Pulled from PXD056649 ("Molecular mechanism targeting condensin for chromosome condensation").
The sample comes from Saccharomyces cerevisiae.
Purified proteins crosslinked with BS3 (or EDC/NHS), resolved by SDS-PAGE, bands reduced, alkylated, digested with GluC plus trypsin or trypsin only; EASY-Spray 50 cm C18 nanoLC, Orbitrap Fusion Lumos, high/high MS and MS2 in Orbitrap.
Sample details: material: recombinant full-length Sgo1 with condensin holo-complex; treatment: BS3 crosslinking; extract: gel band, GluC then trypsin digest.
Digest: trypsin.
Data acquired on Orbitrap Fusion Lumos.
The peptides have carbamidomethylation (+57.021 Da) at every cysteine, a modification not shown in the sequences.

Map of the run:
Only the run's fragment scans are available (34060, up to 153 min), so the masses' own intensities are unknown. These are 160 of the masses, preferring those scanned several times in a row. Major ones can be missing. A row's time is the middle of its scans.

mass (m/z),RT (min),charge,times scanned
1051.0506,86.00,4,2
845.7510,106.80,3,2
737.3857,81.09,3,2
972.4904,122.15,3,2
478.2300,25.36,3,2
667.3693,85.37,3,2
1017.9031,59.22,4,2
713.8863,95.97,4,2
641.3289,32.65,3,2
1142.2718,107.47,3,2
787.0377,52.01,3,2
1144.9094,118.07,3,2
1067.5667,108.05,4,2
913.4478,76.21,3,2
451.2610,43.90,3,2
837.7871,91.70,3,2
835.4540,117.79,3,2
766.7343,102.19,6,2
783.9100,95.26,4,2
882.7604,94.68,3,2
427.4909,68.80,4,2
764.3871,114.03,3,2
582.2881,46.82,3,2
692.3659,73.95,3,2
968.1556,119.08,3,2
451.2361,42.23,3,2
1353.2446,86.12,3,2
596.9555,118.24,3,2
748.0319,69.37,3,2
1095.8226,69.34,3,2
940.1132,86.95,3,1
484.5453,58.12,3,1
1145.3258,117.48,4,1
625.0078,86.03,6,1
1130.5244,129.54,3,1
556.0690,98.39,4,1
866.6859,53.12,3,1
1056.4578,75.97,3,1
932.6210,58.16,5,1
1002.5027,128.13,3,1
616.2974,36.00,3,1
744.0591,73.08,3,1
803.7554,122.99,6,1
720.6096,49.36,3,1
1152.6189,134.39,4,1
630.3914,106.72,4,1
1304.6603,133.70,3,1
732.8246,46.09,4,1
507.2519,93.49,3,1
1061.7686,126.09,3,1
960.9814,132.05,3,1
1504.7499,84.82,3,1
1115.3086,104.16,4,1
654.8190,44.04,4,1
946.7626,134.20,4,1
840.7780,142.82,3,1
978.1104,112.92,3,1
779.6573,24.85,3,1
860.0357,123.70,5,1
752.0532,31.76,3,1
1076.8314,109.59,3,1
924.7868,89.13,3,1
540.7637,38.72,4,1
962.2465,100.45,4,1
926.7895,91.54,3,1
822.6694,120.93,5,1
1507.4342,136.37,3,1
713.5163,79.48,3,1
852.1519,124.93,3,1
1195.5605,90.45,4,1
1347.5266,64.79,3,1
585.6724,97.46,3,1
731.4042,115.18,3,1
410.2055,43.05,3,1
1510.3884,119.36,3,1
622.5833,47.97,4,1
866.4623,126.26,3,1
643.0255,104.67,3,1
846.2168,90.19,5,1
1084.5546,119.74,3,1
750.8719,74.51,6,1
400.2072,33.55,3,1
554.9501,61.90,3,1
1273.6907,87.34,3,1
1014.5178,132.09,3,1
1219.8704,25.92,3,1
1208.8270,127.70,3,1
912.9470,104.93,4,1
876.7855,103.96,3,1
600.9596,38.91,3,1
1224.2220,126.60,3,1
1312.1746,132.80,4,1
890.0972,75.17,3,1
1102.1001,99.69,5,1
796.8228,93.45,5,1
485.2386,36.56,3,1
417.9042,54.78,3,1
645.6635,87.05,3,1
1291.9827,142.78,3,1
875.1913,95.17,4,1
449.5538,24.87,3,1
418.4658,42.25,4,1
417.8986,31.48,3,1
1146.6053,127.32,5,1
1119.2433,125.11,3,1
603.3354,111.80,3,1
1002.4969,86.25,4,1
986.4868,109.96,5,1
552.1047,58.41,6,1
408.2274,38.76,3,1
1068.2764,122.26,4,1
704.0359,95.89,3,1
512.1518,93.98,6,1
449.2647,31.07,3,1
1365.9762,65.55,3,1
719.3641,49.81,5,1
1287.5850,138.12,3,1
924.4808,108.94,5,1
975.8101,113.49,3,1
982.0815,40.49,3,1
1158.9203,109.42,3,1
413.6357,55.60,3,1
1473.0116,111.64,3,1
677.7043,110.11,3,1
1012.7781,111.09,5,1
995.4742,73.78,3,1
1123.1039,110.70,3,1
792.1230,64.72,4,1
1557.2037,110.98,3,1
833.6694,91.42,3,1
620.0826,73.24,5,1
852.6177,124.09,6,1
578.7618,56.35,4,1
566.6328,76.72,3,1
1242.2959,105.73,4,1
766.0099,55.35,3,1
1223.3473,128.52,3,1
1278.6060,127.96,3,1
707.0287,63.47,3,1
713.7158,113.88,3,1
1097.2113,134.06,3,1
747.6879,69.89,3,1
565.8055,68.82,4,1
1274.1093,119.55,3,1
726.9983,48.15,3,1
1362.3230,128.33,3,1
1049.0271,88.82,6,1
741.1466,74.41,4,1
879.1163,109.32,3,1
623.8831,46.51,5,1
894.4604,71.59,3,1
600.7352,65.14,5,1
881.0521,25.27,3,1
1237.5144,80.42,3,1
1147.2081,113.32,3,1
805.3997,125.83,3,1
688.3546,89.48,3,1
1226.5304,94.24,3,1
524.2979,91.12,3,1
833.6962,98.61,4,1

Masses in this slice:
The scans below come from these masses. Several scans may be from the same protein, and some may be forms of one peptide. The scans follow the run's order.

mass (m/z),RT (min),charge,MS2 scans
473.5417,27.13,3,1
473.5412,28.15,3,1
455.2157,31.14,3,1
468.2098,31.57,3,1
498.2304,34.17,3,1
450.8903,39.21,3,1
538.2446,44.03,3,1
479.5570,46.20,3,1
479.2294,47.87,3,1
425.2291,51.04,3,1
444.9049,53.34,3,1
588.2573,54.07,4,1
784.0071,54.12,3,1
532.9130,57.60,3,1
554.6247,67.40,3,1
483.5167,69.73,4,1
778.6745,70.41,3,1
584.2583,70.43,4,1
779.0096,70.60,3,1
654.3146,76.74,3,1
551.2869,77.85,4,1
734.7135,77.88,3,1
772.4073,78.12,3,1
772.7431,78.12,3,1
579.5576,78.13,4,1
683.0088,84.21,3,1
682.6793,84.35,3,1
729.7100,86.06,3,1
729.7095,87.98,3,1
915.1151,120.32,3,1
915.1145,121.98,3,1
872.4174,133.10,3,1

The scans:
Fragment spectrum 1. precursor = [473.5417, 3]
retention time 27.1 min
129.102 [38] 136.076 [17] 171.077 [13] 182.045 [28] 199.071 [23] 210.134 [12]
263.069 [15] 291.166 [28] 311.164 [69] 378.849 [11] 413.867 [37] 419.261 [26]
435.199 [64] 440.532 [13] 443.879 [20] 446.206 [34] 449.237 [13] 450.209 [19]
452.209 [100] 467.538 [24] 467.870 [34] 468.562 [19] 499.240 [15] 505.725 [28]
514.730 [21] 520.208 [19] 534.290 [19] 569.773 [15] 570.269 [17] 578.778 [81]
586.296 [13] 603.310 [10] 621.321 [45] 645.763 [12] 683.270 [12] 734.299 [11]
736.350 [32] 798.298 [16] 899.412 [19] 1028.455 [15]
Peak assignments: 291.166 = y3; 419.261 = y4; 210.134 = y4++; 534.290 = y5; 621.321 = y6; 311.164 = y6++; 736.350 = y7; 899.412 = y8; 450.209 = y8++; 1028.455 = y9; 514.730 = y9++; 578.778 = y10++; 435.199 = y11+++; 263.069 = b2; 520.208 = b4; 683.270 = b5; 798.298 = b6; 129.102 = y1-H2O; 603.310 = y6-H2O; 505.725 = y9-H2O++; 569.773 = y10-H2O++; 570.269 = y10-NH3++; 199.071 = b2-CH4SO; 734.299 = b6-CH4SO; 452.209 = prec-CH4SO+++; 467.538 = prec-H2O+++; 467.870 = prec-NH3+++; 136.076 = imm. Y
First choice: DM(ox)KEYDSDKGSK
How sure: 99%
Source protein: Structural maintenance of chromosomes protein 2 (SMC2, P38989)

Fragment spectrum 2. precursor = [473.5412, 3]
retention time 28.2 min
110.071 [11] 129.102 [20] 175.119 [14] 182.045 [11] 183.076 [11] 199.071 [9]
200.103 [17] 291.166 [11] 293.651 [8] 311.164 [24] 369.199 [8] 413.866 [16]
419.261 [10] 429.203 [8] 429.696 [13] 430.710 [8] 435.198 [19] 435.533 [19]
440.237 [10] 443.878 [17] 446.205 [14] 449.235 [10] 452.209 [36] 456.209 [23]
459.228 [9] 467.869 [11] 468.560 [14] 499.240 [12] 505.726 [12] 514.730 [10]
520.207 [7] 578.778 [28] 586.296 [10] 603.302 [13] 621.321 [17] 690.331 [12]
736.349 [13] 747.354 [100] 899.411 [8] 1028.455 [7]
The same precursor as scan 1. Shared peaks include scan 1's y6, y6++, y7, y8, y9, y9++, y10++ and y11+++.
Peak assignments: 291.166 = y3; 419.261 = y4; 621.321 = y6; 311.164 = y6++; 736.349 = y7; 899.411 = y8; 1028.455 = y9; 514.730 = y9++; 578.778 = y10++; 435.198 = y11+++; 520.207 = b4; 129.102 = y1-H2O; 505.726 = y9-H2O++; 199.071 = b2-CH4SO; 456.209 = b4-CH4SO; 452.209 = prec-CH4SO+++; 467.869 = prec-NH3+++; 435.533 = y11+++ 13C
First choice: DM(ox)KEYDSDKGSK
How sure: 99%
Source protein: Structural maintenance of chromosomes protein 2 (SMC2, P38989)

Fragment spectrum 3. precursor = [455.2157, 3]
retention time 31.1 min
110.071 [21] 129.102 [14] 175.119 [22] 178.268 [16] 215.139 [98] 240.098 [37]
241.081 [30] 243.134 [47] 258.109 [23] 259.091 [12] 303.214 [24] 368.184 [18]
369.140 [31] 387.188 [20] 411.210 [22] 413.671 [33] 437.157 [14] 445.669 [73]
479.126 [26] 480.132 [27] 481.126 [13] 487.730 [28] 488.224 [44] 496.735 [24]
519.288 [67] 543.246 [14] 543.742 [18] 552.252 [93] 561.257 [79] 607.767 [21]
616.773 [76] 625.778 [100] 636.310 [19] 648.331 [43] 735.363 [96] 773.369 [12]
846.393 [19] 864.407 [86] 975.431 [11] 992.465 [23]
Peak assignments: 303.214 = y2; 519.288 = y4; 648.331 = y5; 735.363 = y6; 368.184 = y6++; 864.407 = y7; 992.465 = y8; 496.735 = y8++; 561.257 = y9++; 625.778 = y10++; 243.134 = b2; 129.102 = y1-H2O; 846.393 = y7-H2O; 975.431 = y8-NH3; 487.730 = y8-H2O++; 488.224 = y8-NH3++; 552.252 = y9-H2O++; 616.773 = y10-H2O++; 215.139 = a2; 240.098 = internal EQ-H2O; 241.081 = internal EE-H2O; 258.109 = internal EQ; 259.091 = internal EE
First choice: LEEQESESERK
How sure: 99%
Source protein: Structural maintenance of chromosomes protein 2 (SMC2, P38989)

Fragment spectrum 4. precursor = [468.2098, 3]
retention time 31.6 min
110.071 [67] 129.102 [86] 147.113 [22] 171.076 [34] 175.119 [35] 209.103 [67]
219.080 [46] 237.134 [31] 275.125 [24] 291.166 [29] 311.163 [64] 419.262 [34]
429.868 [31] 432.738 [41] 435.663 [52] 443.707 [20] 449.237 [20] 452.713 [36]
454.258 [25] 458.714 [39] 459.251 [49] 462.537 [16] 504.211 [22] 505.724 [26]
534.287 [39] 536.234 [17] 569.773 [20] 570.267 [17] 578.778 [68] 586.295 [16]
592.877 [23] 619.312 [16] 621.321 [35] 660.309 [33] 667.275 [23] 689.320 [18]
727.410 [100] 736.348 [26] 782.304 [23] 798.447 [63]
Against scan 2, the neutral mass is about 15.99 Da lighter. The peaks in common include that scan's y3, y4, y6, y6++, y7 and y10++. Shifted by that mass, divided by the ion's charge: scan 2's b4 to 504.211, y11+++ to 429.868.
Peak assignments: 147.113 = y1; 291.166 = y3; 419.262 = y4; 534.287 = y5; 621.321 = y6; 311.163 = y6++; 736.348 = y7; 578.778 = y10++; 429.868 = y11+++; 504.211 = b4; 667.275 = b5; 782.304 = b6; 129.102 = y1-H2O; 505.724 = y9-H2O++; 569.773 = y10-H2O++; 570.267 = y10-NH3++; 219.080 = a2; 462.537 = prec-NH3+++; 536.234 = internal KEYD
First choice: DMKEYDSDKGSK
How sure: 99%
Source protein: Structural maintenance of chromosomes protein 2 (SMC2, P38989)

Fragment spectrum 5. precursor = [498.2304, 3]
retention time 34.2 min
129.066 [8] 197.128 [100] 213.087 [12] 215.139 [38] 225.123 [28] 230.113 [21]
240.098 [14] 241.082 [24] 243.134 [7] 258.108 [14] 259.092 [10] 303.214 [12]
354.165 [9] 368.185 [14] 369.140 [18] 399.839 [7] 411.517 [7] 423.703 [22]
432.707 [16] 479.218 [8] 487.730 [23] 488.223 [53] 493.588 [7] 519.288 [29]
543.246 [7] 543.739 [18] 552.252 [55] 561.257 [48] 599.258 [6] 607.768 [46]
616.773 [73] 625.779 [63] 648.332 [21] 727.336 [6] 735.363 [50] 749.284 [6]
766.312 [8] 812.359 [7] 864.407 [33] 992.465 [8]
Against scan 3, the neutral mass is about 129.04 Da heavier. Shared peaks include scan 3's y4, y5, y6, y6++, y7, y8, y9++ and y10++.
Peak assignments: 303.214 = y2; 519.288 = y4; 648.332 = y5; 735.363 = y6; 368.185 = y6++; 864.407 = y7; 432.707 = y7++; 992.465 = y8; 561.257 = y9++; 625.779 = y10++; 243.134 = b2; 423.703 = y7-H2O++; 487.730 = y8-H2O++; 488.223 = y8-NH3++; 552.252 = y9-H2O++; 616.773 = y10-H2O++; 225.123 = b2-H2O; 354.165 = b3-H2O; 215.139 = a2; 230.113 = internal EQ-CO; 240.098 = internal EQ-H2O; 241.082 = internal EE-H2O; 258.108 = internal EQ; 259.092 = internal EE
First choice: ELEEQESESERK
How sure: 99%
Source protein: Structural maintenance of chromosomes protein 2 (SMC2, P38989)

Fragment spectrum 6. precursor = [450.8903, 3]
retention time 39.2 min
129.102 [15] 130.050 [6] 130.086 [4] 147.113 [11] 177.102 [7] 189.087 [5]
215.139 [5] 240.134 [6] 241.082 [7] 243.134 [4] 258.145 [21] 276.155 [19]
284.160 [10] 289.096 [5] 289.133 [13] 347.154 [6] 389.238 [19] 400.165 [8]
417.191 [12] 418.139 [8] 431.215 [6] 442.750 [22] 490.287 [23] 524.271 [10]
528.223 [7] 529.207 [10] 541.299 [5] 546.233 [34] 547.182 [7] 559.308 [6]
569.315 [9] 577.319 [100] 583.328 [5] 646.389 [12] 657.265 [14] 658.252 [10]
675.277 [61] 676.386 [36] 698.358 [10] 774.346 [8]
Peak assignments: 147.113 = y1; 276.155 = y2; 389.238 = y3; 490.287 = y4; 577.319 = y5; 676.386 = y6; 289.133 = b2; 417.191 = b3; 546.233 = b4; 675.277 = b5; 774.346 = b6; 129.102 = y1-H2O; 130.086 = y1-NH3; 258.145 = y2-H2O; 559.308 = y5-H2O; 400.165 = b3-NH3; 528.223 = b4-H2O; 529.207 = b4-NH3; 657.265 = b5-H2O; 658.252 = b5-NH3; 189.087 = internal ST; 215.139 = internal TI; 243.134 = internal IE; 289.096 = internal CQ; 418.139 = internal CQE; 431.215 = internal STIE; 547.182 = internal CQEE
First choice: KCQEEVSTIEK
How sure: 99%
Source protein: Structural maintenance of chromosomes protein 2 (SMC2, P38989)

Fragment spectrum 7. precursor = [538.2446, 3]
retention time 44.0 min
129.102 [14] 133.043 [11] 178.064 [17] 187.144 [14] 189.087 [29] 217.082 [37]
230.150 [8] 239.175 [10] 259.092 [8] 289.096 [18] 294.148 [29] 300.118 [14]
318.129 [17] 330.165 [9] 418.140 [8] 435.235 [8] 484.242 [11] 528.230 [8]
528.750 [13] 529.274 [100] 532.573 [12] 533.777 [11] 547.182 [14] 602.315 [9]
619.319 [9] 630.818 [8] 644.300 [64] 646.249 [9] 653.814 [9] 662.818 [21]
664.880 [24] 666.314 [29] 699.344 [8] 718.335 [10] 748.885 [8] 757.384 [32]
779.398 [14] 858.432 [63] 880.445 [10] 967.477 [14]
Peak assignments: 294.148 = y2; 666.314 = y5; 779.398 = y6; 880.445 = y7; 967.477 = y8; 484.242 = y8++; 533.777 = y9++; 662.818 = y11++; 289.096 = b2; 418.140 = b3; 547.182 = b4; 646.249 = b5; 129.102 = y1-H2O; 230.150 = y2-CH4SO; 602.315 = y5-CH4SO; 630.818 = y11-CH4SO++; 653.814 = y11-H2O++; 718.335 = y12-NH3++; 133.043 = a1; 532.573 = prec-NH3+++
First choice: CQEEVSTIEKDM(ox)K
How sure: 99%
Source protein: Structural maintenance of chromosomes protein 2 (SMC2, P38989)

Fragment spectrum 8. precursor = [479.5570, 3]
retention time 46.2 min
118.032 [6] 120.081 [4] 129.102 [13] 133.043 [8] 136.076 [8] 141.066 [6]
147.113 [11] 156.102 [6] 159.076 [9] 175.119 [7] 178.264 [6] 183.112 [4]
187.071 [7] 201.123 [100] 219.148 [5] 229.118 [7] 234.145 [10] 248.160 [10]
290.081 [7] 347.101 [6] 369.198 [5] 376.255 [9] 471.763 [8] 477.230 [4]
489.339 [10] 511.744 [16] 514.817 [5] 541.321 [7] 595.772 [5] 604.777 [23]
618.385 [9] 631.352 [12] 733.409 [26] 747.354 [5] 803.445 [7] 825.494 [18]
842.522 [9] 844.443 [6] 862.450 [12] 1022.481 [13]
Peak assignments: 147.113 = y1; 248.160 = y2; 376.255 = y3; 489.339 = y4; 618.385 = y5; 733.409 = y6; 862.450 = y7; 1022.481 = y8; 511.744 = y8++; 604.777 = y10++; 229.118 = b2; 129.102 = y1-H2O; 844.443 = y7-H2O; 595.772 = y10-H2O++; 201.123 = a2; 159.076 = internal GE-CO; 187.071 = internal GE; 290.081 = internal EC; 347.101 = internal GEC; 133.043 = imm. C(cam)
First choice: DIGECEN(deam)EIKTK
How sure: 99%
Source protein: Structural maintenance of chromosomes protein 2 (SMC2, P38989)

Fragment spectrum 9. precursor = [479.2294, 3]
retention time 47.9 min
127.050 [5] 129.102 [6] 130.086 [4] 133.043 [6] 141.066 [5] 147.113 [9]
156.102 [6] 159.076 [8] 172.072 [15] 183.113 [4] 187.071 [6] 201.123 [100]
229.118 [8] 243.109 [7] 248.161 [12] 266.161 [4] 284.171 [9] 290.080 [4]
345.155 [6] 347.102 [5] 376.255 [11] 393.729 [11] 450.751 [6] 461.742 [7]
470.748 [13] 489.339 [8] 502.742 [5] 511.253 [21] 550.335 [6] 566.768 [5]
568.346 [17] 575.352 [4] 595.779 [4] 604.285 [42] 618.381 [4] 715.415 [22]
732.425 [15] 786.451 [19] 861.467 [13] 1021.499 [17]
Against scan 8, this peptide measures about 0.98 Da lighter. Recurring here: that scan's b2, y1, y2, y3, y4 and y5. Shifted by that mass, divided by the ion's charge: scan 8's y6 to 732.425, y7 to 861.467, y8 to 1021.499, y8++ to 511.253, y10++ to 604.285.
Peak assignments: 147.113 = y1; 248.161 = y2; 376.255 = y3; 489.339 = y4; 618.381 = y5; 732.425 = y6; 861.467 = y7; 1021.499 = y8; 511.253 = y8++; 604.285 = y10++; 229.118 = b2; 129.102 = y1-H2O; 130.086 = y1-NH3; 502.742 = y8-NH3++; 566.768 = y9-H2O++; 201.123 = a2; 159.076 = internal GE-CO; 187.071 = internal GE; 290.080 = internal EC; 347.102 = internal GEC; 133.043 = imm. C(cam)
First choice: DIGECENEIKTK
How sure: 99%
Source protein: Structural maintenance of chromosomes protein 2 (SMC2, P38989)

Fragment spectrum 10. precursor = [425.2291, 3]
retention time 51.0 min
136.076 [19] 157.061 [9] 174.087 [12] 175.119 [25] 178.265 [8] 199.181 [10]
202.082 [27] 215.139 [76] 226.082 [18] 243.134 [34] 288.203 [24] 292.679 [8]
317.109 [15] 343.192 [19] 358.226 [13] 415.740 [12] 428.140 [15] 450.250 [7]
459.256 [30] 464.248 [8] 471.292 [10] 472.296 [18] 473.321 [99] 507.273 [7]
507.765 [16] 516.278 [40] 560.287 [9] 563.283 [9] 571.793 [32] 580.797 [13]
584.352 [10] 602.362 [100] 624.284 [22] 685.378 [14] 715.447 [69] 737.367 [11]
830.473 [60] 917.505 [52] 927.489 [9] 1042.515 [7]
Peak assignments: 175.119 = y1; 288.203 = y2; 473.321 = y4; 602.362 = y5; 715.447 = y6; 358.226 = y6++; 830.473 = y7; 415.740 = y7++; 917.505 = y8; 459.256 = y8++; 516.278 = y9++; 580.797 = y10++; 243.134 = b2; 584.352 = y5-H2O; 292.679 = y5-H2O++; 450.250 = y8-H2O++; 507.273 = y9-H2O++; 507.765 = y9-NH3++; 571.793 = y10-H2O++; 215.139 = a2; 174.087 = internal NS-CO; 202.082 = internal NS; 317.109 = internal NSD
First choice: LENSDLEGKIR
How sure: 99%
Source protein: Structural maintenance of chromosomes protein 2 (SMC2, P38989)

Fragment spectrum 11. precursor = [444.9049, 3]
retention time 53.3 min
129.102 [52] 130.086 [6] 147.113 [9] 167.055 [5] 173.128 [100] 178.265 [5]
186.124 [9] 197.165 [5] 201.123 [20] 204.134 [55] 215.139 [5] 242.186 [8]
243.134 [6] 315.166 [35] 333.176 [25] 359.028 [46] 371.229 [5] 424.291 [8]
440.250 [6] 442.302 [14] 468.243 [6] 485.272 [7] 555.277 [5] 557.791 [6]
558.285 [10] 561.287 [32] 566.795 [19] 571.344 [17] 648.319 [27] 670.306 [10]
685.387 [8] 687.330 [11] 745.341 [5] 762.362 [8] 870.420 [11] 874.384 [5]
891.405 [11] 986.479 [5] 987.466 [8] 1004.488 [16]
Peak assignments: 147.113 = y1; 204.134 = y2; 333.176 = y3; 561.287 = y5; 648.319 = y6; 762.362 = y7; 891.405 = y8; 1004.488 = y9; 566.795 = y10++; 201.123 = b2; 442.302 = b4; 571.344 = b5; 685.387 = b6; 129.102 = y1-H2O; 130.086 = y1-NH3; 186.124 = y2-H2O; 315.166 = y3-H2O; 745.341 = y7-NH3; 874.384 = y8-NH3; 986.479 = y9-H2O; 987.466 = y9-NH3; 557.791 = y10-H2O++; 558.285 = y10-NH3++; 424.291 = b4-H2O; 870.420 = b8-NH3; 173.128 = a2; 215.139 = internal LE-CO; 242.186 = internal LK; 243.134 = internal LE; 371.229 = internal KLE; 485.272 = internal KLEN
First choice: SLKLENSDLEGK
How sure: 99%
Source protein: Structural maintenance of chromosomes protein 2 (SMC2, P38989)

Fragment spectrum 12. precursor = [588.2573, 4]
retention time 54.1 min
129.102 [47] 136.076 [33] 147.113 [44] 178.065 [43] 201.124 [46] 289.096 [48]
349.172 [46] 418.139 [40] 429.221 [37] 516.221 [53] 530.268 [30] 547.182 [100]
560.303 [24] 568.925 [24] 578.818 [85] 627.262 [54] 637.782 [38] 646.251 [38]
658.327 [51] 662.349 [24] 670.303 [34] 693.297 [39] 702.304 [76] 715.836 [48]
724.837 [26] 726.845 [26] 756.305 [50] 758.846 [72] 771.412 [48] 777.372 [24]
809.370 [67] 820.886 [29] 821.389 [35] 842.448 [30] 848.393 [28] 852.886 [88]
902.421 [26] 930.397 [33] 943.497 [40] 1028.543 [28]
Relative to scan 7, this peptide measures about 737.29 Da heavier. Recurring here: that scan's b2, b3, b4 and b5. Moved by the same mass, divided by the ion's charge: that scan's y8++ to 852.886 (y14++ here), y9++ to 902.421 (y15++ here).
Peak assignments: 147.113 = y1; 349.172 = y3; 627.262 = y5; 756.305 = y6; 516.221 = y8++; 637.782 = y10++; 702.304 = y11++; 758.846 = y12++; 809.370 = y13++; 852.886 = y14++; 568.925 = y14+++; 902.421 = y15++; 289.096 = b2; 418.139 = b3; 547.182 = b4; 646.251 = b5; 129.102 = y1-H2O; 670.303 = y11-CH4SO++; 693.297 = y11-H2O++; 726.845 = y12-CH4SO++; 777.372 = y13-CH4SO++; 820.886 = y14-CH4SO++; 136.076 = imm. Y; 821.389 = y14-CH4SO++ 13C
First choice: CQEEVSTIEKDM(ox)KEYDSDK
How sure: 99%
Source protein: Structural maintenance of chromosomes protein 2 (SMC2, P38989)

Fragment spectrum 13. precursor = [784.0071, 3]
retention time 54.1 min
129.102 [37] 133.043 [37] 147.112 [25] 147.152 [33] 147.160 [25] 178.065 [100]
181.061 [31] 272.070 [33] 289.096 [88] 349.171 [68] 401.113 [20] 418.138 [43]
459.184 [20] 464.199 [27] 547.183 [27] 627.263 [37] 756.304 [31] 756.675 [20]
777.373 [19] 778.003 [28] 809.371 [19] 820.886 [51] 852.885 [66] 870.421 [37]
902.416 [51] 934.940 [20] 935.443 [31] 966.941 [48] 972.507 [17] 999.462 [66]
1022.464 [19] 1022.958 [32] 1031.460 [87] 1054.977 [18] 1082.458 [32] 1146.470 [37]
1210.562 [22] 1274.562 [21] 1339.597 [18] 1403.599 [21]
The same neutral mass as scan 12, at another charge and at about the same time. Recurring here: that scan's b4, y1, y3, y5, y6, y13++, y14++ and y15++.
Peak assignments: 147.112 = y1; 349.171 = y3; 464.199 = y4; 627.263 = y5; 756.304 = y6; 1146.470 = y9; 1274.562 = y10; 1403.599 = y11; 809.371 = y13++; 852.885 = y14++; 902.416 = y15++; 966.941 = y16++; 1031.460 = y17++; 289.096 = b2; 418.138 = b3; 547.183 = b4; 129.102 = y1-H2O; 1082.458 = y9-CH4SO; 1210.562 = y10-CH4SO; 1339.597 = y11-CH4SO; 777.373 = y13-CH4SO++; 820.886 = y14-CH4SO++; 870.421 = y15-CH4SO++; 934.940 = y16-CH4SO++; 999.462 = y17-CH4SO++; 1022.464 = y17-H2O++; 1022.958 = y17-NH3++; 272.070 = b2-NH3; 401.113 = b3-NH3; 133.043 = a1; 778.003 = prec-H2O+++; 935.443 = y16-CH4SO++ 13C
First choice: CQEEVSTIEKDM(ox)KEYDSDK
How sure: 99%
Source protein: Structural maintenance of chromosomes protein 2 (SMC2, P38989)

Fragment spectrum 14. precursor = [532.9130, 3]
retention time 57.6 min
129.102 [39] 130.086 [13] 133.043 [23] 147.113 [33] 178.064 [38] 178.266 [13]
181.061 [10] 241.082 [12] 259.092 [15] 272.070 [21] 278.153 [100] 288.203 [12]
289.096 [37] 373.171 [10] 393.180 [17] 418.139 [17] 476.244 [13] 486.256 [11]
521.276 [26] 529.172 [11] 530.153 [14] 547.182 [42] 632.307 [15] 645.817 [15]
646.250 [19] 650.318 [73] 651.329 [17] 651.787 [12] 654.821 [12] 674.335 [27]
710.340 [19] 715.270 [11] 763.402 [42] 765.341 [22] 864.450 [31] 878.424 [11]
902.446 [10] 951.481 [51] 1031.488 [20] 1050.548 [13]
Relative to scan 7, this peptide measures about 15.99 Da lighter. Shared peaks include scan 7's b2, b3, b4 and b5. Moved by the same mass: scan 7's y2 to 278.153, y5 to 650.318, y6 to 763.402, y7 to 864.450, y8 to 951.481.
Peak assignments: 147.113 = y1; 278.153 = y2; 393.180 = y3; 521.276 = y4; 650.318 = y5; 763.402 = y6; 864.450 = y7; 951.481 = y8; 476.244 = y8++; 1050.548 = y9; 654.821 = y11++; 289.096 = b2; 418.139 = b3; 547.182 = b4; 646.250 = b5; 129.102 = y1-H2O; 130.086 = y1-NH3; 632.307 = y5-H2O; 645.817 = y11-H2O++; 710.340 = y12-NH3++; 272.070 = b2-NH3; 529.172 = b4-H2O; 530.153 = b4-NH3; 715.270 = b6-H2O; 133.043 = a1; 241.082 = internal EE-H2O; 259.092 = internal EE; 373.171 = internal EKD; 486.256 = internal IEKD
First choice: CQEEVSTIEKDMK
How sure: 99%
Source protein: Structural maintenance of chromosomes protein 2 (SMC2, P38989)

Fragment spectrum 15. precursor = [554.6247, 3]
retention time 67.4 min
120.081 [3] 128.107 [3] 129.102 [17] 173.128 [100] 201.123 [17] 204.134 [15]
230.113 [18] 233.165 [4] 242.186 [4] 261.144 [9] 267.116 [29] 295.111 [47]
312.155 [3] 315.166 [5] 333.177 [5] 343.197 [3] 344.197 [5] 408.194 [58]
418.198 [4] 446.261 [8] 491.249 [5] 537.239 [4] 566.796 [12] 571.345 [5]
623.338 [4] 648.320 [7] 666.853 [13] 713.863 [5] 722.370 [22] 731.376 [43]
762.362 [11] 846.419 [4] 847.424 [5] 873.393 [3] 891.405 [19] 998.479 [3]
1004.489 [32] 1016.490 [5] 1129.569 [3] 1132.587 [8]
Compared with scan 11, this peptide measures about 329.16 Da heavier. Recurring here: scan 11's b2, y2, y3, y6, y7, y8, y9 and y10++.
Peak assignments: 204.134 = y2; 333.177 = y3; 446.261 = y4; 648.320 = y6; 762.362 = y7; 891.405 = y8; 1004.489 = y9; 1132.587 = y10; 566.796 = y10++; 623.338 = y11++; 666.853 = y12++; 731.376 = y13++; 201.123 = b2; 129.102 = y1-H2O; 315.166 = y3-H2O; 873.393 = y8-H2O; 722.370 = y13-H2O++; 312.155 = b3-H2O; 173.128 = a2; 242.186 = internal LK
First choice: SIESLKLENSDLEGK
How sure: 99%
Source protein: Structural maintenance of chromosomes protein 2 (SMC2, P38989)

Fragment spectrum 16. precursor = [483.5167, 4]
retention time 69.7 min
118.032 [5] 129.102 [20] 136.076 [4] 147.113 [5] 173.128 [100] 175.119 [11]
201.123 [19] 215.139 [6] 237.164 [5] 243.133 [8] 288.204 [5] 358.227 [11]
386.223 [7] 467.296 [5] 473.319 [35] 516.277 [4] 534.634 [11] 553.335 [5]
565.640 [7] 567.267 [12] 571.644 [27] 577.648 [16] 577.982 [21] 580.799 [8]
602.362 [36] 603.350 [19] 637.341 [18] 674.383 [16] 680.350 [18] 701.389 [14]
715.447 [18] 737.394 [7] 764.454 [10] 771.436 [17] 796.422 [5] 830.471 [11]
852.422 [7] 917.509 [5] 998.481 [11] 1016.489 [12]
Relative to scan 15, the neutral mass is about 269.19 Da heavier. Recurring here: scan 15's b2. Shifted by that mass, divided by the ion's charge: that scan's y2 to 473.319 (y4 here), y3 to 602.362 (y5 here), y4 to 715.447 (y6 here), y6 to 917.509 (y8 here), y10++ to 701.389 (y12++ here).
Peak assignments: 175.119 = y1; 288.204 = y2; 473.319 = y4; 237.164 = y4++; 602.362 = y5; 715.447 = y6; 358.227 = y6++; 830.471 = y7; 917.509 = y8; 516.277 = y9++; 580.799 = y10++; 637.341 = y11++; 701.389 = y12++; 534.634 = y14+++; 577.648 = y15+++; 201.123 = b2; 173.128 = a2; 215.139 = internal IE-CO; 243.133 = internal IE; 577.982 = y15+++ 13C
First choice: SIESLKLENSDLEGKIR
How sure: 99%
Source protein: Structural maintenance of chromosomes protein 2 (SMC2, P38989)

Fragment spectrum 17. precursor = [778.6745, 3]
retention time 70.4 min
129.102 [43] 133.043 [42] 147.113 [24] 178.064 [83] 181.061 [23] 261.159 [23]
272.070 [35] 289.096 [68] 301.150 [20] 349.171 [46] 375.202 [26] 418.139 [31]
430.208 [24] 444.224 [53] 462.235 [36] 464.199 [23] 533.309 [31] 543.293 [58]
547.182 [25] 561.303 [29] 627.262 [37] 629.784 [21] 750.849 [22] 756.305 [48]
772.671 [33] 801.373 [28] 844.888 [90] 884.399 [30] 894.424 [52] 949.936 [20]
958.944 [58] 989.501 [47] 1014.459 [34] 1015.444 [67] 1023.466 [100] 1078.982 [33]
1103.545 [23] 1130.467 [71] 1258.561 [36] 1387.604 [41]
Against scan 13, this peptide measures about 16.00 Da lighter. Recurring here: scan 13's b2, b3, b4, y1, y3, y4, y5 and y6. Moved by the same mass, divided by the ion's charge: scan 13's y9 to 1130.467, y10 to 1258.561, y11 to 1387.604, y13++ to 801.373, y14++ to 844.888.
Peak assignments: 147.113 = y1; 349.171 = y3; 464.199 = y4; 627.262 = y5; 756.305 = y6; 884.399 = y7; 1015.444 = y8; 1130.467 = y9; 1258.561 = y10; 629.784 = y10++; 1387.604 = y11; 750.849 = y12++; 801.373 = y13++; 844.888 = y14++; 894.424 = y15++; 958.944 = y16++; 1023.466 = y17++; 289.096 = b2; 418.139 = b3; 547.182 = b4; 129.102 = y1-H2O; 949.936 = y16-H2O++; 1014.459 = y17-H2O++; 1078.982 = y18-NH3++; 272.070 = b2-NH3; 133.043 = a1; 772.671 = prec-H2O+++
First choice: CQEEVSTIEKDMKEYDSDK
How sure: 99%
Source protein: Structural maintenance of chromosomes protein 2 (SMC2, P38989)

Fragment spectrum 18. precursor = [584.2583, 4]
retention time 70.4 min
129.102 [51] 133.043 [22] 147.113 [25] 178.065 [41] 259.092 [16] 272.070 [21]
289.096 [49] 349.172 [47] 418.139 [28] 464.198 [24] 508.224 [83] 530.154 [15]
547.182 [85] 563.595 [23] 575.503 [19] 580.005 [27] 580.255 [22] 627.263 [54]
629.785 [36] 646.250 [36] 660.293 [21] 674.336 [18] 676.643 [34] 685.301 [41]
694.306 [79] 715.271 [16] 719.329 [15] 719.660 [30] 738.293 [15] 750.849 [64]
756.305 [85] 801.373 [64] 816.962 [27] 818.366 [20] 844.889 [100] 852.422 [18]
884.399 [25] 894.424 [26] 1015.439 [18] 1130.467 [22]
Same neutral mass as scan 17, in a different charge state and at about the same time. The peaks in common include that scan's y7, y8, y9, y10++, y12++, y13++, y14++ and y15++.
Peak assignments: 147.113 = y1; 349.172 = y3; 464.198 = y4; 627.263 = y5; 756.305 = y6; 884.399 = y7; 1015.439 = y8; 508.224 = y8++; 1130.467 = y9; 629.785 = y10++; 694.306 = y11++; 750.849 = y12++; 801.373 = y13++; 844.889 = y14++; 563.595 = y14+++; 894.424 = y15++; 289.096 = b2; 418.139 = b3; 547.182 = b4; 646.250 = b5; 660.293 = b11++; 129.102 = y1-H2O; 738.293 = y6-H2O; 685.301 = y11-H2O++; 272.070 = b2-NH3; 530.154 = b4-NH3; 715.271 = b6-H2O; 133.043 = a1; 580.005 = prec-NH3++++; 259.092 = internal EE; 580.255 = prec-NH3++++ 13C
First choice: CQEEVSTIEKDMKEYDSDK
How sure: 99%
Source protein: Structural maintenance of chromosomes protein 2 (SMC2, P38989)

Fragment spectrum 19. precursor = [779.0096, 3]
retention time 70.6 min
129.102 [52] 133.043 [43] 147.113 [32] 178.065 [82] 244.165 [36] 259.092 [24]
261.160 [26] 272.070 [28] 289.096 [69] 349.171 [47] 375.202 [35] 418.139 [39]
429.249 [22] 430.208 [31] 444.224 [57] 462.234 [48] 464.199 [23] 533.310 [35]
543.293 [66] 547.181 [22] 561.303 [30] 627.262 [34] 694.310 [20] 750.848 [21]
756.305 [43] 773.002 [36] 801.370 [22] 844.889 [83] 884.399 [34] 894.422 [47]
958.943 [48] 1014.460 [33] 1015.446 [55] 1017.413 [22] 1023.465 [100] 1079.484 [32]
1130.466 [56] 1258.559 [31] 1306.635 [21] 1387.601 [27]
Peak assignments: 147.113 = y1; 349.171 = y3; 464.199 = y4; 627.262 = y5; 756.305 = y6; 884.399 = y7; 1015.446 = y8; 1130.466 = y9; 1258.559 = y10; 1387.601 = y11; 694.310 = y11++; 750.848 = y12++; 801.370 = y13++; 844.889 = y14++; 894.422 = y15++; 958.943 = y16++; 1023.465 = y17++; 289.096 = b2; 418.139 = b3; 547.181 = b4; 129.102 = y1-H2O; 1014.460 = y17-H2O++; 272.070 = b2-NH3; 133.043 = a1; 773.002 = prec-NH3+++; 259.092 = internal EE
First choice: CQEEVSTIEKDMKEYDSDK with an M+1 precursor
How sure: 99%
Source protein: Structural maintenance of chromosomes protein 2 (SMC2, P38989)

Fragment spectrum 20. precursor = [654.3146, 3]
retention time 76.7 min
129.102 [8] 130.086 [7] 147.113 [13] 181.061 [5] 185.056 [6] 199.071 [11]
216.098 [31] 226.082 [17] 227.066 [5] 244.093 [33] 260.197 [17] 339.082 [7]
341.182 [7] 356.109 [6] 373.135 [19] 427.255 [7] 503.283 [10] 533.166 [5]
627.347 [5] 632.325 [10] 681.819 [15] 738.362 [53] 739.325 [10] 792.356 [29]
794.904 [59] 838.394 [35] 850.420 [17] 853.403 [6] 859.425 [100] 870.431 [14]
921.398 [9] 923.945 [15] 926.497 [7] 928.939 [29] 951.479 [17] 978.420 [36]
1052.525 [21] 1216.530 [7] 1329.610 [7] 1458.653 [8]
Peak assignments: 147.113 = y1; 260.197 = y2; 503.283 = y4; 632.325 = y5; 792.356 = y6; 921.398 = y7; 978.420 = y8; 681.819 = y11++; 738.362 = y12++; 794.904 = y13++; 859.425 = y14++; 923.945 = y15++; 244.093 = b2; 373.135 = b3; 870.431 = b7; 1329.610 = b11; 1458.653 = b12; 129.102 = y1-H2O; 130.086 = y1-NH3; 850.420 = y14-H2O++; 226.082 = b2-H2O; 227.066 = b2-NH3; 356.109 = b3-NH3; 853.403 = b7-NH3; 216.098 = a2; 533.166 = internal ECEN
First choice: NEEILRDIGECENEIK
How sure: 99%
Source protein: Structural maintenance of chromosomes protein 2 (SMC2, P38989)

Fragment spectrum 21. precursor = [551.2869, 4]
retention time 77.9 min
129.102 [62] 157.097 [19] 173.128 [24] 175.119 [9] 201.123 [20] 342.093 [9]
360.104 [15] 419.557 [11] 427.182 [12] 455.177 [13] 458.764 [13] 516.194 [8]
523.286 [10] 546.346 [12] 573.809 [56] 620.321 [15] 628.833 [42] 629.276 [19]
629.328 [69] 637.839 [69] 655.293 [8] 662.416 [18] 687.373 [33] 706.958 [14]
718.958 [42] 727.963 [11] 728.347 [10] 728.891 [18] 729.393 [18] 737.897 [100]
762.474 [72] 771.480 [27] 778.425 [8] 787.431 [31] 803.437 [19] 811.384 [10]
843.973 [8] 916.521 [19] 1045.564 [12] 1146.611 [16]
Peak assignments: 175.119 = y1; 803.437 = y6; 916.521 = y7; 458.764 = y7++; 1045.564 = y8; 523.286 = y8++; 1146.611 = y9; 573.809 = y9++; 637.839 = y10++; 687.373 = y11++; 737.897 = y12++; 787.431 = y13++; 843.973 = y14++; 157.097 = b2; 516.194 = b5; 629.276 = b6; 728.347 = b7; 628.833 = y10-H2O++; 629.328 = y10-NH3++; 728.891 = y12-H2O++; 778.425 = y13-H2O++; 811.384 = b8-H2O; 129.102 = a2; 173.128 = internal VT-CO; 201.123 = internal VT; 342.093 = internal EDD-H2O; 360.104 = internal EDD; 729.393 = y12-H2O++ 13C
First choice: GVEDDLVTVQTELNEEKKR
How sure: 99%
Source protein: Structural maintenance of chromosomes protein 2 (SMC2, P38989)

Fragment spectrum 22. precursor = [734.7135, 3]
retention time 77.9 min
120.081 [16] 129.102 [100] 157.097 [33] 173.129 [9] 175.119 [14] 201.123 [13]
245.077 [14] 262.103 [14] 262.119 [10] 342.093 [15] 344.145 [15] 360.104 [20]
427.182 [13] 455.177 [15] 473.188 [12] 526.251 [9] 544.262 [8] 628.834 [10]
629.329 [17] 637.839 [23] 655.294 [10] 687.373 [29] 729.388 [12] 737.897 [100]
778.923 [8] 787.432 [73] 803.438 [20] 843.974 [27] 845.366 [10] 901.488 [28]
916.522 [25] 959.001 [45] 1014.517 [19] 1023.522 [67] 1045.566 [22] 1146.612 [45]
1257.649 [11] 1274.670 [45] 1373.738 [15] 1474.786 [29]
Same neutral mass as scan 21, in a different charge state and at about the same time. The peaks in common include scan 21's y7, y8, y9, y10++, y11++, y12++, y13++ and y14++.
Peak assignments: 175.119 = y1; 803.438 = y6; 916.522 = y7; 1045.566 = y8; 1146.612 = y9; 1274.670 = y10; 637.839 = y10++; 1373.738 = y11; 687.373 = y11++; 1474.786 = y12; 737.897 = y12++; 787.432 = y13++; 843.974 = y14++; 901.488 = y15++; 959.001 = y16++; 1023.522 = y17++; 157.097 = b2; 1014.517 = b18++; 1257.649 = y10-NH3; 628.834 = y10-H2O++; 629.329 = y10-NH3++; 729.388 = y12-NH3++; 778.923 = y13-NH3++; 129.102 = a2; 173.129 = internal VT-CO; 201.123 = internal VT; 245.077 = internal ED; 342.093 = internal EDD-H2O; 344.145 = internal VED; 360.104 = internal EDD; 473.188 = internal EDDL
First choice: GVEDDLVTVQTELNEEKKR
How sure: 99%
Source protein: Structural maintenance of chromosomes protein 2 (SMC2, P38989)

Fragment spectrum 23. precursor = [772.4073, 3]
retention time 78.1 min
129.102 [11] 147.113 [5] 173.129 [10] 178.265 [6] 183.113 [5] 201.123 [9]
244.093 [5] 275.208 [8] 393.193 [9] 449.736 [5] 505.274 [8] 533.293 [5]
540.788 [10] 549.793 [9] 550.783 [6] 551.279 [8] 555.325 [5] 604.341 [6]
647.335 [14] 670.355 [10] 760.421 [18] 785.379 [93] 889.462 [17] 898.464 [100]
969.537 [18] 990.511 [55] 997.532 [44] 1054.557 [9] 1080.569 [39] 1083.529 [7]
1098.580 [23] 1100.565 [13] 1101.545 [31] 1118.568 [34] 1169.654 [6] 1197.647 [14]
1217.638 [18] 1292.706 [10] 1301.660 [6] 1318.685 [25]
Peak assignments: 147.113 = y1; 275.208 = y2; 533.293 = y4; 647.335 = y5; 760.421 = y6; 889.462 = y7; 990.511 = y8; 1118.568 = y9; 1217.638 = y10; 1318.685 = y11; 555.325 = b5; 670.355 = b6; 785.379 = b7; 393.193 = b7++; 898.464 = b8; 449.736 = b8++; 997.532 = b9; 1098.580 = b10; 549.793 = b10++; 1197.647 = b11; 129.102 = y1-H2O; 1100.565 = y9-H2O; 550.783 = y9-H2O++; 551.279 = y9-NH3++; 1301.660 = y11-NH3; 1080.569 = b10-H2O; 540.788 = b10-H2O++; 969.537 = a9; 1169.654 = a11; 173.129 = internal VT-CO; 183.113 = internal VT-H2O; 201.123 = internal VT; 244.093 = internal NE
First choice: IRGVEDDLVTVQTELNEEKK
How sure: 99%
Source protein: Structural maintenance of chromosomes protein 2 (SMC2, P38989)

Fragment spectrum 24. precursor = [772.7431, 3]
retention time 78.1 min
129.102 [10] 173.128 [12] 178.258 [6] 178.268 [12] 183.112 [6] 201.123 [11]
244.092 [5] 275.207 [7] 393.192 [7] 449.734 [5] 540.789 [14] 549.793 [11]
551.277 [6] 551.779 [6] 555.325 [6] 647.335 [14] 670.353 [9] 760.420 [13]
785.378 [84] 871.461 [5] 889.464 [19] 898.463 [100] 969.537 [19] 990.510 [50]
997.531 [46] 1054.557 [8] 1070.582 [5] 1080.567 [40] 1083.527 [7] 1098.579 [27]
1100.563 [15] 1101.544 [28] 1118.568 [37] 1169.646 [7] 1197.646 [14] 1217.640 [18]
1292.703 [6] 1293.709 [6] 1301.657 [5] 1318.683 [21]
Peak assignments: 275.207 = y2; 647.335 = y5; 760.420 = y6; 889.464 = y7; 990.510 = y8; 1118.568 = y9; 1217.640 = y10; 1318.683 = y11; 555.325 = b5; 670.353 = b6; 785.378 = b7; 393.192 = b7++; 898.463 = b8; 449.734 = b8++; 997.531 = b9; 1098.579 = b10; 549.793 = b10++; 1197.646 = b11; 129.102 = y1-H2O; 1100.563 = y9-H2O; 1101.544 = y9-NH3; 551.277 = y9-NH3++; 1301.657 = y11-NH3; 1080.567 = b10-H2O; 540.789 = b10-H2O++; 969.537 = a9; 1070.582 = a10; 1169.646 = a11; 173.128 = internal VT-CO; 183.112 = internal VT-H2O; 201.123 = internal VT; 244.092 = internal NE; 551.779 = y9-NH3++ 13C
First choice: IRGVEDDLVTVQTELNEEKK with an M+1 precursor
How sure: 99%
Source protein: Structural maintenance of chromosomes protein 2 (SMC2, P38989)

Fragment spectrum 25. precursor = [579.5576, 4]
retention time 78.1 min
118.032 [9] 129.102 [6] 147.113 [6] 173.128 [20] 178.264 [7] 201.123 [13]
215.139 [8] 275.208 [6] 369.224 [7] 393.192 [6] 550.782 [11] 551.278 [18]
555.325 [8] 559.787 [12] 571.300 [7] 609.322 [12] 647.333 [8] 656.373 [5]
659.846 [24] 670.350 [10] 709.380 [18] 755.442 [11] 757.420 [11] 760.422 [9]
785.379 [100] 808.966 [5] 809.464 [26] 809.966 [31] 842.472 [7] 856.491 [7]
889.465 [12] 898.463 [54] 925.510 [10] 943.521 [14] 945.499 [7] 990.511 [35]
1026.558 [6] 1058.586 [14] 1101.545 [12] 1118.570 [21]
Same neutral mass as scan 23, at another charge and at about the same time. Shared peaks include that scan's b8, y1, y2, y5, y6, y7, y8 and y9.
Peak assignments: 147.113 = y1; 275.208 = y2; 647.333 = y5; 760.422 = y6; 889.465 = y7; 990.511 = y8; 1118.570 = y9; 559.787 = y9++; 609.322 = y10++; 659.846 = y11++; 709.380 = y12++; 555.325 = b5; 670.350 = b6; 785.379 = b7; 393.192 = b7++; 898.463 = b8; 129.102 = y1-H2O; 550.782 = y9-H2O++; 551.278 = y9-NH3++; 173.128 = internal VT-CO; 201.123 = internal VT
First choice: IRGVEDDLVTVQTELNEEKK
How sure: 99%
Source protein: Structural maintenance of chromosomes protein 2 (SMC2, P38989)

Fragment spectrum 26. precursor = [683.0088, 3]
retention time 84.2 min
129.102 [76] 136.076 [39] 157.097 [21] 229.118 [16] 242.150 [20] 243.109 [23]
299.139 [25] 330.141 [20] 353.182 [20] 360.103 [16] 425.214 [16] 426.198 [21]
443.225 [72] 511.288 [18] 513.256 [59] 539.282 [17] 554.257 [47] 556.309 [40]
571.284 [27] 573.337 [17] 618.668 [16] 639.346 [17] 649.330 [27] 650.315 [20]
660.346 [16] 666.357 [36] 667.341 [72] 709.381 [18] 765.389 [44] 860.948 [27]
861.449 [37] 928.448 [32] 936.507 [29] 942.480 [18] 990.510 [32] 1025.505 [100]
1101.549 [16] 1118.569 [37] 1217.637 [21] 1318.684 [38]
Peak assignments: 990.510 = y8; 1118.569 = y9; 1217.637 = y10; 1318.684 = y11; 709.381 = y12++; 157.097 = b2; 1101.549 = y9-NH3; 129.102 = a2; 360.103 = internal EDD
First choice: GVEDDLVTVQTELNEEKK with an M+1 precursor
How sure: 90%
Source protein: Structural maintenance of chromosomes protein 2 (SMC2, P38989)

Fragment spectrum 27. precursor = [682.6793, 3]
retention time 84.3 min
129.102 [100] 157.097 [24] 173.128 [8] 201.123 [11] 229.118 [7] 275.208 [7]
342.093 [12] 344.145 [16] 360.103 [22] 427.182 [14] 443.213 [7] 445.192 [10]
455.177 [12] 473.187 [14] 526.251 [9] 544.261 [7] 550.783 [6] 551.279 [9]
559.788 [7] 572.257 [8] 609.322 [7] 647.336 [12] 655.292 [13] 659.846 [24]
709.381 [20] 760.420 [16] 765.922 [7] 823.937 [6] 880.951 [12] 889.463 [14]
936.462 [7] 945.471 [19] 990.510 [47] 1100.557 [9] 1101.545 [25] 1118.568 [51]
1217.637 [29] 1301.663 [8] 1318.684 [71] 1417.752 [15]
Relative to scan 21, this peptide measures about 156.10 Da lighter. Recurring here: that scan's b2. Shifted by that mass, divided by the ion's charge: that scan's y6 to 647.336 (y5 here), y7 to 760.420 (y6 here), y8 to 889.463 (y7 here), y9 to 990.510 (y8 here), y10++ to 559.788 (y9++ here).
Peak assignments: 275.208 = y2; 647.336 = y5; 760.420 = y6; 889.463 = y7; 990.510 = y8; 1118.568 = y9; 559.788 = y9++; 1217.637 = y10; 609.322 = y10++; 1318.684 = y11; 659.846 = y11++; 1417.752 = y12; 709.381 = y12++; 765.922 = y13++; 880.951 = y15++; 945.471 = y16++; 157.097 = b2; 1100.557 = y9-H2O; 1101.545 = y9-NH3; 550.783 = y9-H2O++; 551.279 = y9-NH3++; 1301.663 = y11-NH3; 936.462 = y16-H2O++; 129.102 = a2; 173.128 = internal VT-CO; 201.123 = internal VT; 229.118 = internal VE; 342.093 = internal EDD-H2O; 344.145 = internal VED; 360.103 = internal EDD; 443.213 = internal DDLV; 473.187 = internal EDDL
First choice: GVEDDLVTVQTELNEEKK
How sure: 99%
Source protein: Structural maintenance of chromosomes protein 2 (SMC2, P38989)

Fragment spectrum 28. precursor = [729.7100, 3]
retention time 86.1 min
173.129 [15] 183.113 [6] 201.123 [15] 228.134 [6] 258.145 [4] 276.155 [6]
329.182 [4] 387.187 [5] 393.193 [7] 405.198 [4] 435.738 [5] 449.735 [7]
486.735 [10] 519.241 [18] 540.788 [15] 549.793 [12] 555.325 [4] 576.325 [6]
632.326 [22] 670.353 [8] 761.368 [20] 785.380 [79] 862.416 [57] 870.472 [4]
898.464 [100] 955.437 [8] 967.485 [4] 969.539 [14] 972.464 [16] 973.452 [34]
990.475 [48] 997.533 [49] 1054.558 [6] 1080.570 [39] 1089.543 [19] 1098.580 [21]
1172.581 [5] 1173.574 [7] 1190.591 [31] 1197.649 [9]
Against scan 23, this peptide measures about 128.09 Da lighter. Shared peaks include that scan's b7, b7++, b8, b8++, b9, b10, b10++ and b11. Shifted by that mass: that scan's y4 to 405.198 (y3 here), y5 to 519.241 (y4 here), y6 to 632.326 (y5 here), y7 to 761.368 (y6 here), y8 to 862.416 (y7 here).
Peak assignments: 276.155 = y2; 405.198 = y3; 519.241 = y4; 632.326 = y5; 761.368 = y6; 862.416 = y7; 990.475 = y8; 1089.543 = y9; 1190.591 = y10; 555.325 = b5; 670.353 = b6; 785.380 = b7; 393.193 = b7++; 898.464 = b8; 449.735 = b8++; 997.533 = b9; 1098.580 = b10; 549.793 = b10++; 1197.649 = b11; 258.145 = y2-H2O; 387.187 = y3-H2O; 972.464 = y8-H2O; 973.452 = y8-NH3; 486.735 = y8-H2O++; 1172.581 = y10-H2O; 1173.574 = y10-NH3; 1080.570 = b10-H2O; 540.788 = b10-H2O++; 870.472 = a8; 969.539 = a9; 173.129 = internal VT-CO; 183.113 = internal VT-H2O; 201.123 = internal VT; 228.134 = internal VQ; 329.182 = internal TVQ
First choice: IRGVEDDLVTVQTELNEEK
How sure: 99%
Source protein: Structural maintenance of chromosomes protein 2 (SMC2, P38989)

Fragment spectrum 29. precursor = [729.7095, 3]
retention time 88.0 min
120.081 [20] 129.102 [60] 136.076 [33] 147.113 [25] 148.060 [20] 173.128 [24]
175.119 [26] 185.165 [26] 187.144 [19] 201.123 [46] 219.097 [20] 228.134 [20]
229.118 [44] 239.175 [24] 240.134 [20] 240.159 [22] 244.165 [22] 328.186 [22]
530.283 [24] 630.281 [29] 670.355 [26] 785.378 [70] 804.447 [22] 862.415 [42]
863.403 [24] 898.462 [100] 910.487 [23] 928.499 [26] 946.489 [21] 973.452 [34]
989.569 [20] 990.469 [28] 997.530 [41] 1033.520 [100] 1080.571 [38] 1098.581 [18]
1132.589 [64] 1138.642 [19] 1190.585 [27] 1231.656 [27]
The same precursor as scan 28, but 2 min later. Recurring here: that scan's b6, b7, b8, b9, b10, y7, y8 and y10.
Peak assignments: 147.113 = y1; 862.415 = y7; 990.469 = y8; 1190.585 = y10; 670.355 = b6; 785.378 = b7; 898.462 = b8; 997.530 = b9; 1098.581 = b10; 129.102 = y1-H2O; 973.452 = y8-NH3; 1080.571 = b10-H2O; 328.186 = internal DLV
First choice: IRGVEDDLVTVQTELNEEK
How sure: 90%
Source protein: Structural maintenance of chromosomes protein 2 (SMC2, P38989)

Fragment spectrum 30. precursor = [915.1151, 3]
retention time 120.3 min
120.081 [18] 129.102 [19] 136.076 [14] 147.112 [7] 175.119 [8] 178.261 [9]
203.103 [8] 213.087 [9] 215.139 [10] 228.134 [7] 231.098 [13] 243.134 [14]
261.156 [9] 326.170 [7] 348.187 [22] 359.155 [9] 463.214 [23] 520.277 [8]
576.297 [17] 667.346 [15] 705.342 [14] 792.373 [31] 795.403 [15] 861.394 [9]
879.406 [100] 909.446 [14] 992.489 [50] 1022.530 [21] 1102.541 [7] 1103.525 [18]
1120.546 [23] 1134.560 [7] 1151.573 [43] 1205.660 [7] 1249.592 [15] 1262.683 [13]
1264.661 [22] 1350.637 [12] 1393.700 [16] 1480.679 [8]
Peak assignments: 147.112 = y1; 261.156 = y2; 348.187 = y3; 463.214 = y4; 576.297 = y5; 705.342 = y6; 792.373 = y7; 879.406 = y8; 992.489 = y9; 1120.546 = y10; 1249.592 = y11; 1350.637 = y12; 520.277 = b4; 667.346 = b5; 795.403 = b6; 909.446 = b7; 1022.530 = b8; 1151.573 = b9; 1264.661 = b10; 1393.700 = b11; 129.102 = y1-H2O; 1102.541 = y10-H2O; 1103.525 = y10-NH3; 203.103 = internal ET-CO; 213.087 = internal ET-H2O; 215.139 = internal LE-CO; 228.134 = internal NL; 231.098 = internal ET; 243.134 = internal LE; 359.155 = internal TEQ; 120.081 = imm. F; 136.076 = imm. Y
First choice: KYDLFQNLELETEQLSSELDSNK
How sure: 99%
Source protein: Structural maintenance of chromosomes protein 2 (SMC2, P38989)

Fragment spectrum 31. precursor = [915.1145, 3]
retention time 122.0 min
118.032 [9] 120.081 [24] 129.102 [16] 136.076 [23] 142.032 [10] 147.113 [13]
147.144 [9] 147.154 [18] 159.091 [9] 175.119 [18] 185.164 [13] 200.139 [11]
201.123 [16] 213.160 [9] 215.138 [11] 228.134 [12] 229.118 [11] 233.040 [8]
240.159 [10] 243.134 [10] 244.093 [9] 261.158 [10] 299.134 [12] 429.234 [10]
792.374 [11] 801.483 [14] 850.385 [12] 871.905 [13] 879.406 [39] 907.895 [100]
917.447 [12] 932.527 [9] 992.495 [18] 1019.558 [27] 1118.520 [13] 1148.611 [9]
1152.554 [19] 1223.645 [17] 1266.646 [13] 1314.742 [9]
Same precursor as scan 30, but 2 min later. Shared peaks include that scan's y1, y2, y7, y8 and y9.
Peak assignments: 147.113 = y1; 261.158 = y2; 792.374 = y7; 879.406 = y8; 992.495 = y9; 129.102 = y1-H2O; 120.081 = imm. F; 136.076 = imm. Y
First choice: KYDLFQNLELETEQLSSELDSNK
How sure: 60%
Other possibilities: other (40%)
Source protein: Structural maintenance of chromosomes protein 2 (SMC2, P38989), if the peptide is right

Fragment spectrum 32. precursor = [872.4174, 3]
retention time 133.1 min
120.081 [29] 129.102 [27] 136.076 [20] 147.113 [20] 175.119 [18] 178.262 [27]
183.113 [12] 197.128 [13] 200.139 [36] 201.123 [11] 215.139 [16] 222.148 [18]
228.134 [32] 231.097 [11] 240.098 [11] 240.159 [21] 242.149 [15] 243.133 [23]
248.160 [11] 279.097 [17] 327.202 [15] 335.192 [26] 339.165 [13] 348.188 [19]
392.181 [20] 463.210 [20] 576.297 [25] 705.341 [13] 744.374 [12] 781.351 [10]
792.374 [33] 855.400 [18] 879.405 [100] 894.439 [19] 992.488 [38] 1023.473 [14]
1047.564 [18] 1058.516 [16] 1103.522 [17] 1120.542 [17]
Relative to scan 30, this peptide measures about 128.09 Da lighter. The peaks in common include scan 30's y3, y4, y5, y6, y7, y8, y9 and y10. Shifted by that mass: scan 30's b4 to 392.181 (b3 here), b7 to 781.351 (b6 here), b8 to 894.439 (b7 here), b9 to 1023.473 (b8 here).
Peak assignments: 147.113 = y1; 348.188 = y3; 463.210 = y4; 576.297 = y5; 705.341 = y6; 792.374 = y7; 879.405 = y8; 992.488 = y9; 1120.542 = y10; 279.097 = b2; 392.181 = b3; 781.351 = b6; 894.439 = b7; 1023.473 = b8; 129.102 = y1-H2O; 1103.522 = y10-NH3; 183.113 = internal LS-H2O; 200.139 = internal NL-CO; 201.123 = internal LS; 215.139 = internal LE-CO; 228.134 = internal NL; 231.097 = internal ET; 242.149 = internal QL; 243.133 = internal LE; 120.081 = imm. F; 136.076 = imm. Y
First choice: YDLFQNLELETEQLSSELDSNK
How sure: 99%
Source protein: Structural maintenance of chromosomes protein 2 (SMC2, P38989)

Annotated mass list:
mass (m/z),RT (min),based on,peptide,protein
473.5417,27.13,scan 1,DM(ox)KEYDSDKGSK,SMC2
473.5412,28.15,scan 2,DM(ox)KEYDSDKGSK,SMC2
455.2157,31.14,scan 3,LEEQESESERK,SMC2
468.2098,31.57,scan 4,DMKEYDSDKGSK,SMC2
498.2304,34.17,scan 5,ELEEQESESERK,SMC2
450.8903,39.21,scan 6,KCQEEVSTIEK,SMC2
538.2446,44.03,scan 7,CQEEVSTIEKDM(ox)K,SMC2
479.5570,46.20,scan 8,DIGECEN(deam)EIKTK,SMC2
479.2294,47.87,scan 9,DIGECENEIKTK,SMC2
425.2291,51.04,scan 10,LENSDLEGKIR,SMC2
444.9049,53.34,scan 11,SLKLENSDLEGK,SMC2
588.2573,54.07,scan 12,CQEEVSTIEKDM(ox)KEYDSDK,SMC2
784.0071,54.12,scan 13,CQEEVSTIEKDM(ox)KEYDSDK,SMC2
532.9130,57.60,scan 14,CQEEVSTIEKDMK,SMC2
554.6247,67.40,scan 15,SIESLKLENSDLEGK,SMC2
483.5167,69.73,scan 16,SIESLKLENSDLEGKIR,SMC2
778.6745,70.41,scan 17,CQEEVSTIEKDMKEYDSDK,SMC2
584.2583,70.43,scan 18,CQEEVSTIEKDMKEYDSDK,SMC2
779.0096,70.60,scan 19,CQEEVSTIEKDMKEYDSDK with an M+1 precursor,SMC2
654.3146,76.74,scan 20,NEEILRDIGECENEIK,SMC2
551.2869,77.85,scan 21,GVEDDLVTVQTELNEEKKR,SMC2
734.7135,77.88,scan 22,GVEDDLVTVQTELNEEKKR,SMC2
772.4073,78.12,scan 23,IRGVEDDLVTVQTELNEEKK,SMC2
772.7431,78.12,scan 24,IRGVEDDLVTVQTELNEEKK with an M+1 precursor,SMC2
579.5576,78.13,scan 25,IRGVEDDLVTVQTELNEEKK,SMC2
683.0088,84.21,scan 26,GVEDDLVTVQTELNEEKK with an M+1 precursor,SMC2
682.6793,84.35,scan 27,GVEDDLVTVQTELNEEKK,SMC2
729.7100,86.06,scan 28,IRGVEDDLVTVQTELNEEK,SMC2
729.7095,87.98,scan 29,IRGVEDDLVTVQTELNEEK,SMC2
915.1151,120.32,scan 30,KYDLFQNLELETEQLSSELDSNK,SMC2
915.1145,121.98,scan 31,KYDLFQNLELETEQLSSELDSNK (uncertain),"SMC2, if the peptide is right"
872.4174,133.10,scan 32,YDLFQNLELETEQLSSELDSNK,SMC2

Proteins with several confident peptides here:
- Scans 1, 2, 3, 4, 5, 6, 7, 8, 9, 10, 11, 12, 13, 14, 15, 16, 17, 18, 19, 20, 21, 22, 23, 24, 25, 26, 27, 28, 29, 30 and 32: 18 peptides of Structural maintenance of chromosomes protein 2 (SMC2, P38989). These scans cover residues 747-764, 770-792, 806-839 and 848-883 of its 1170 residues. Scan 31 may belong here too.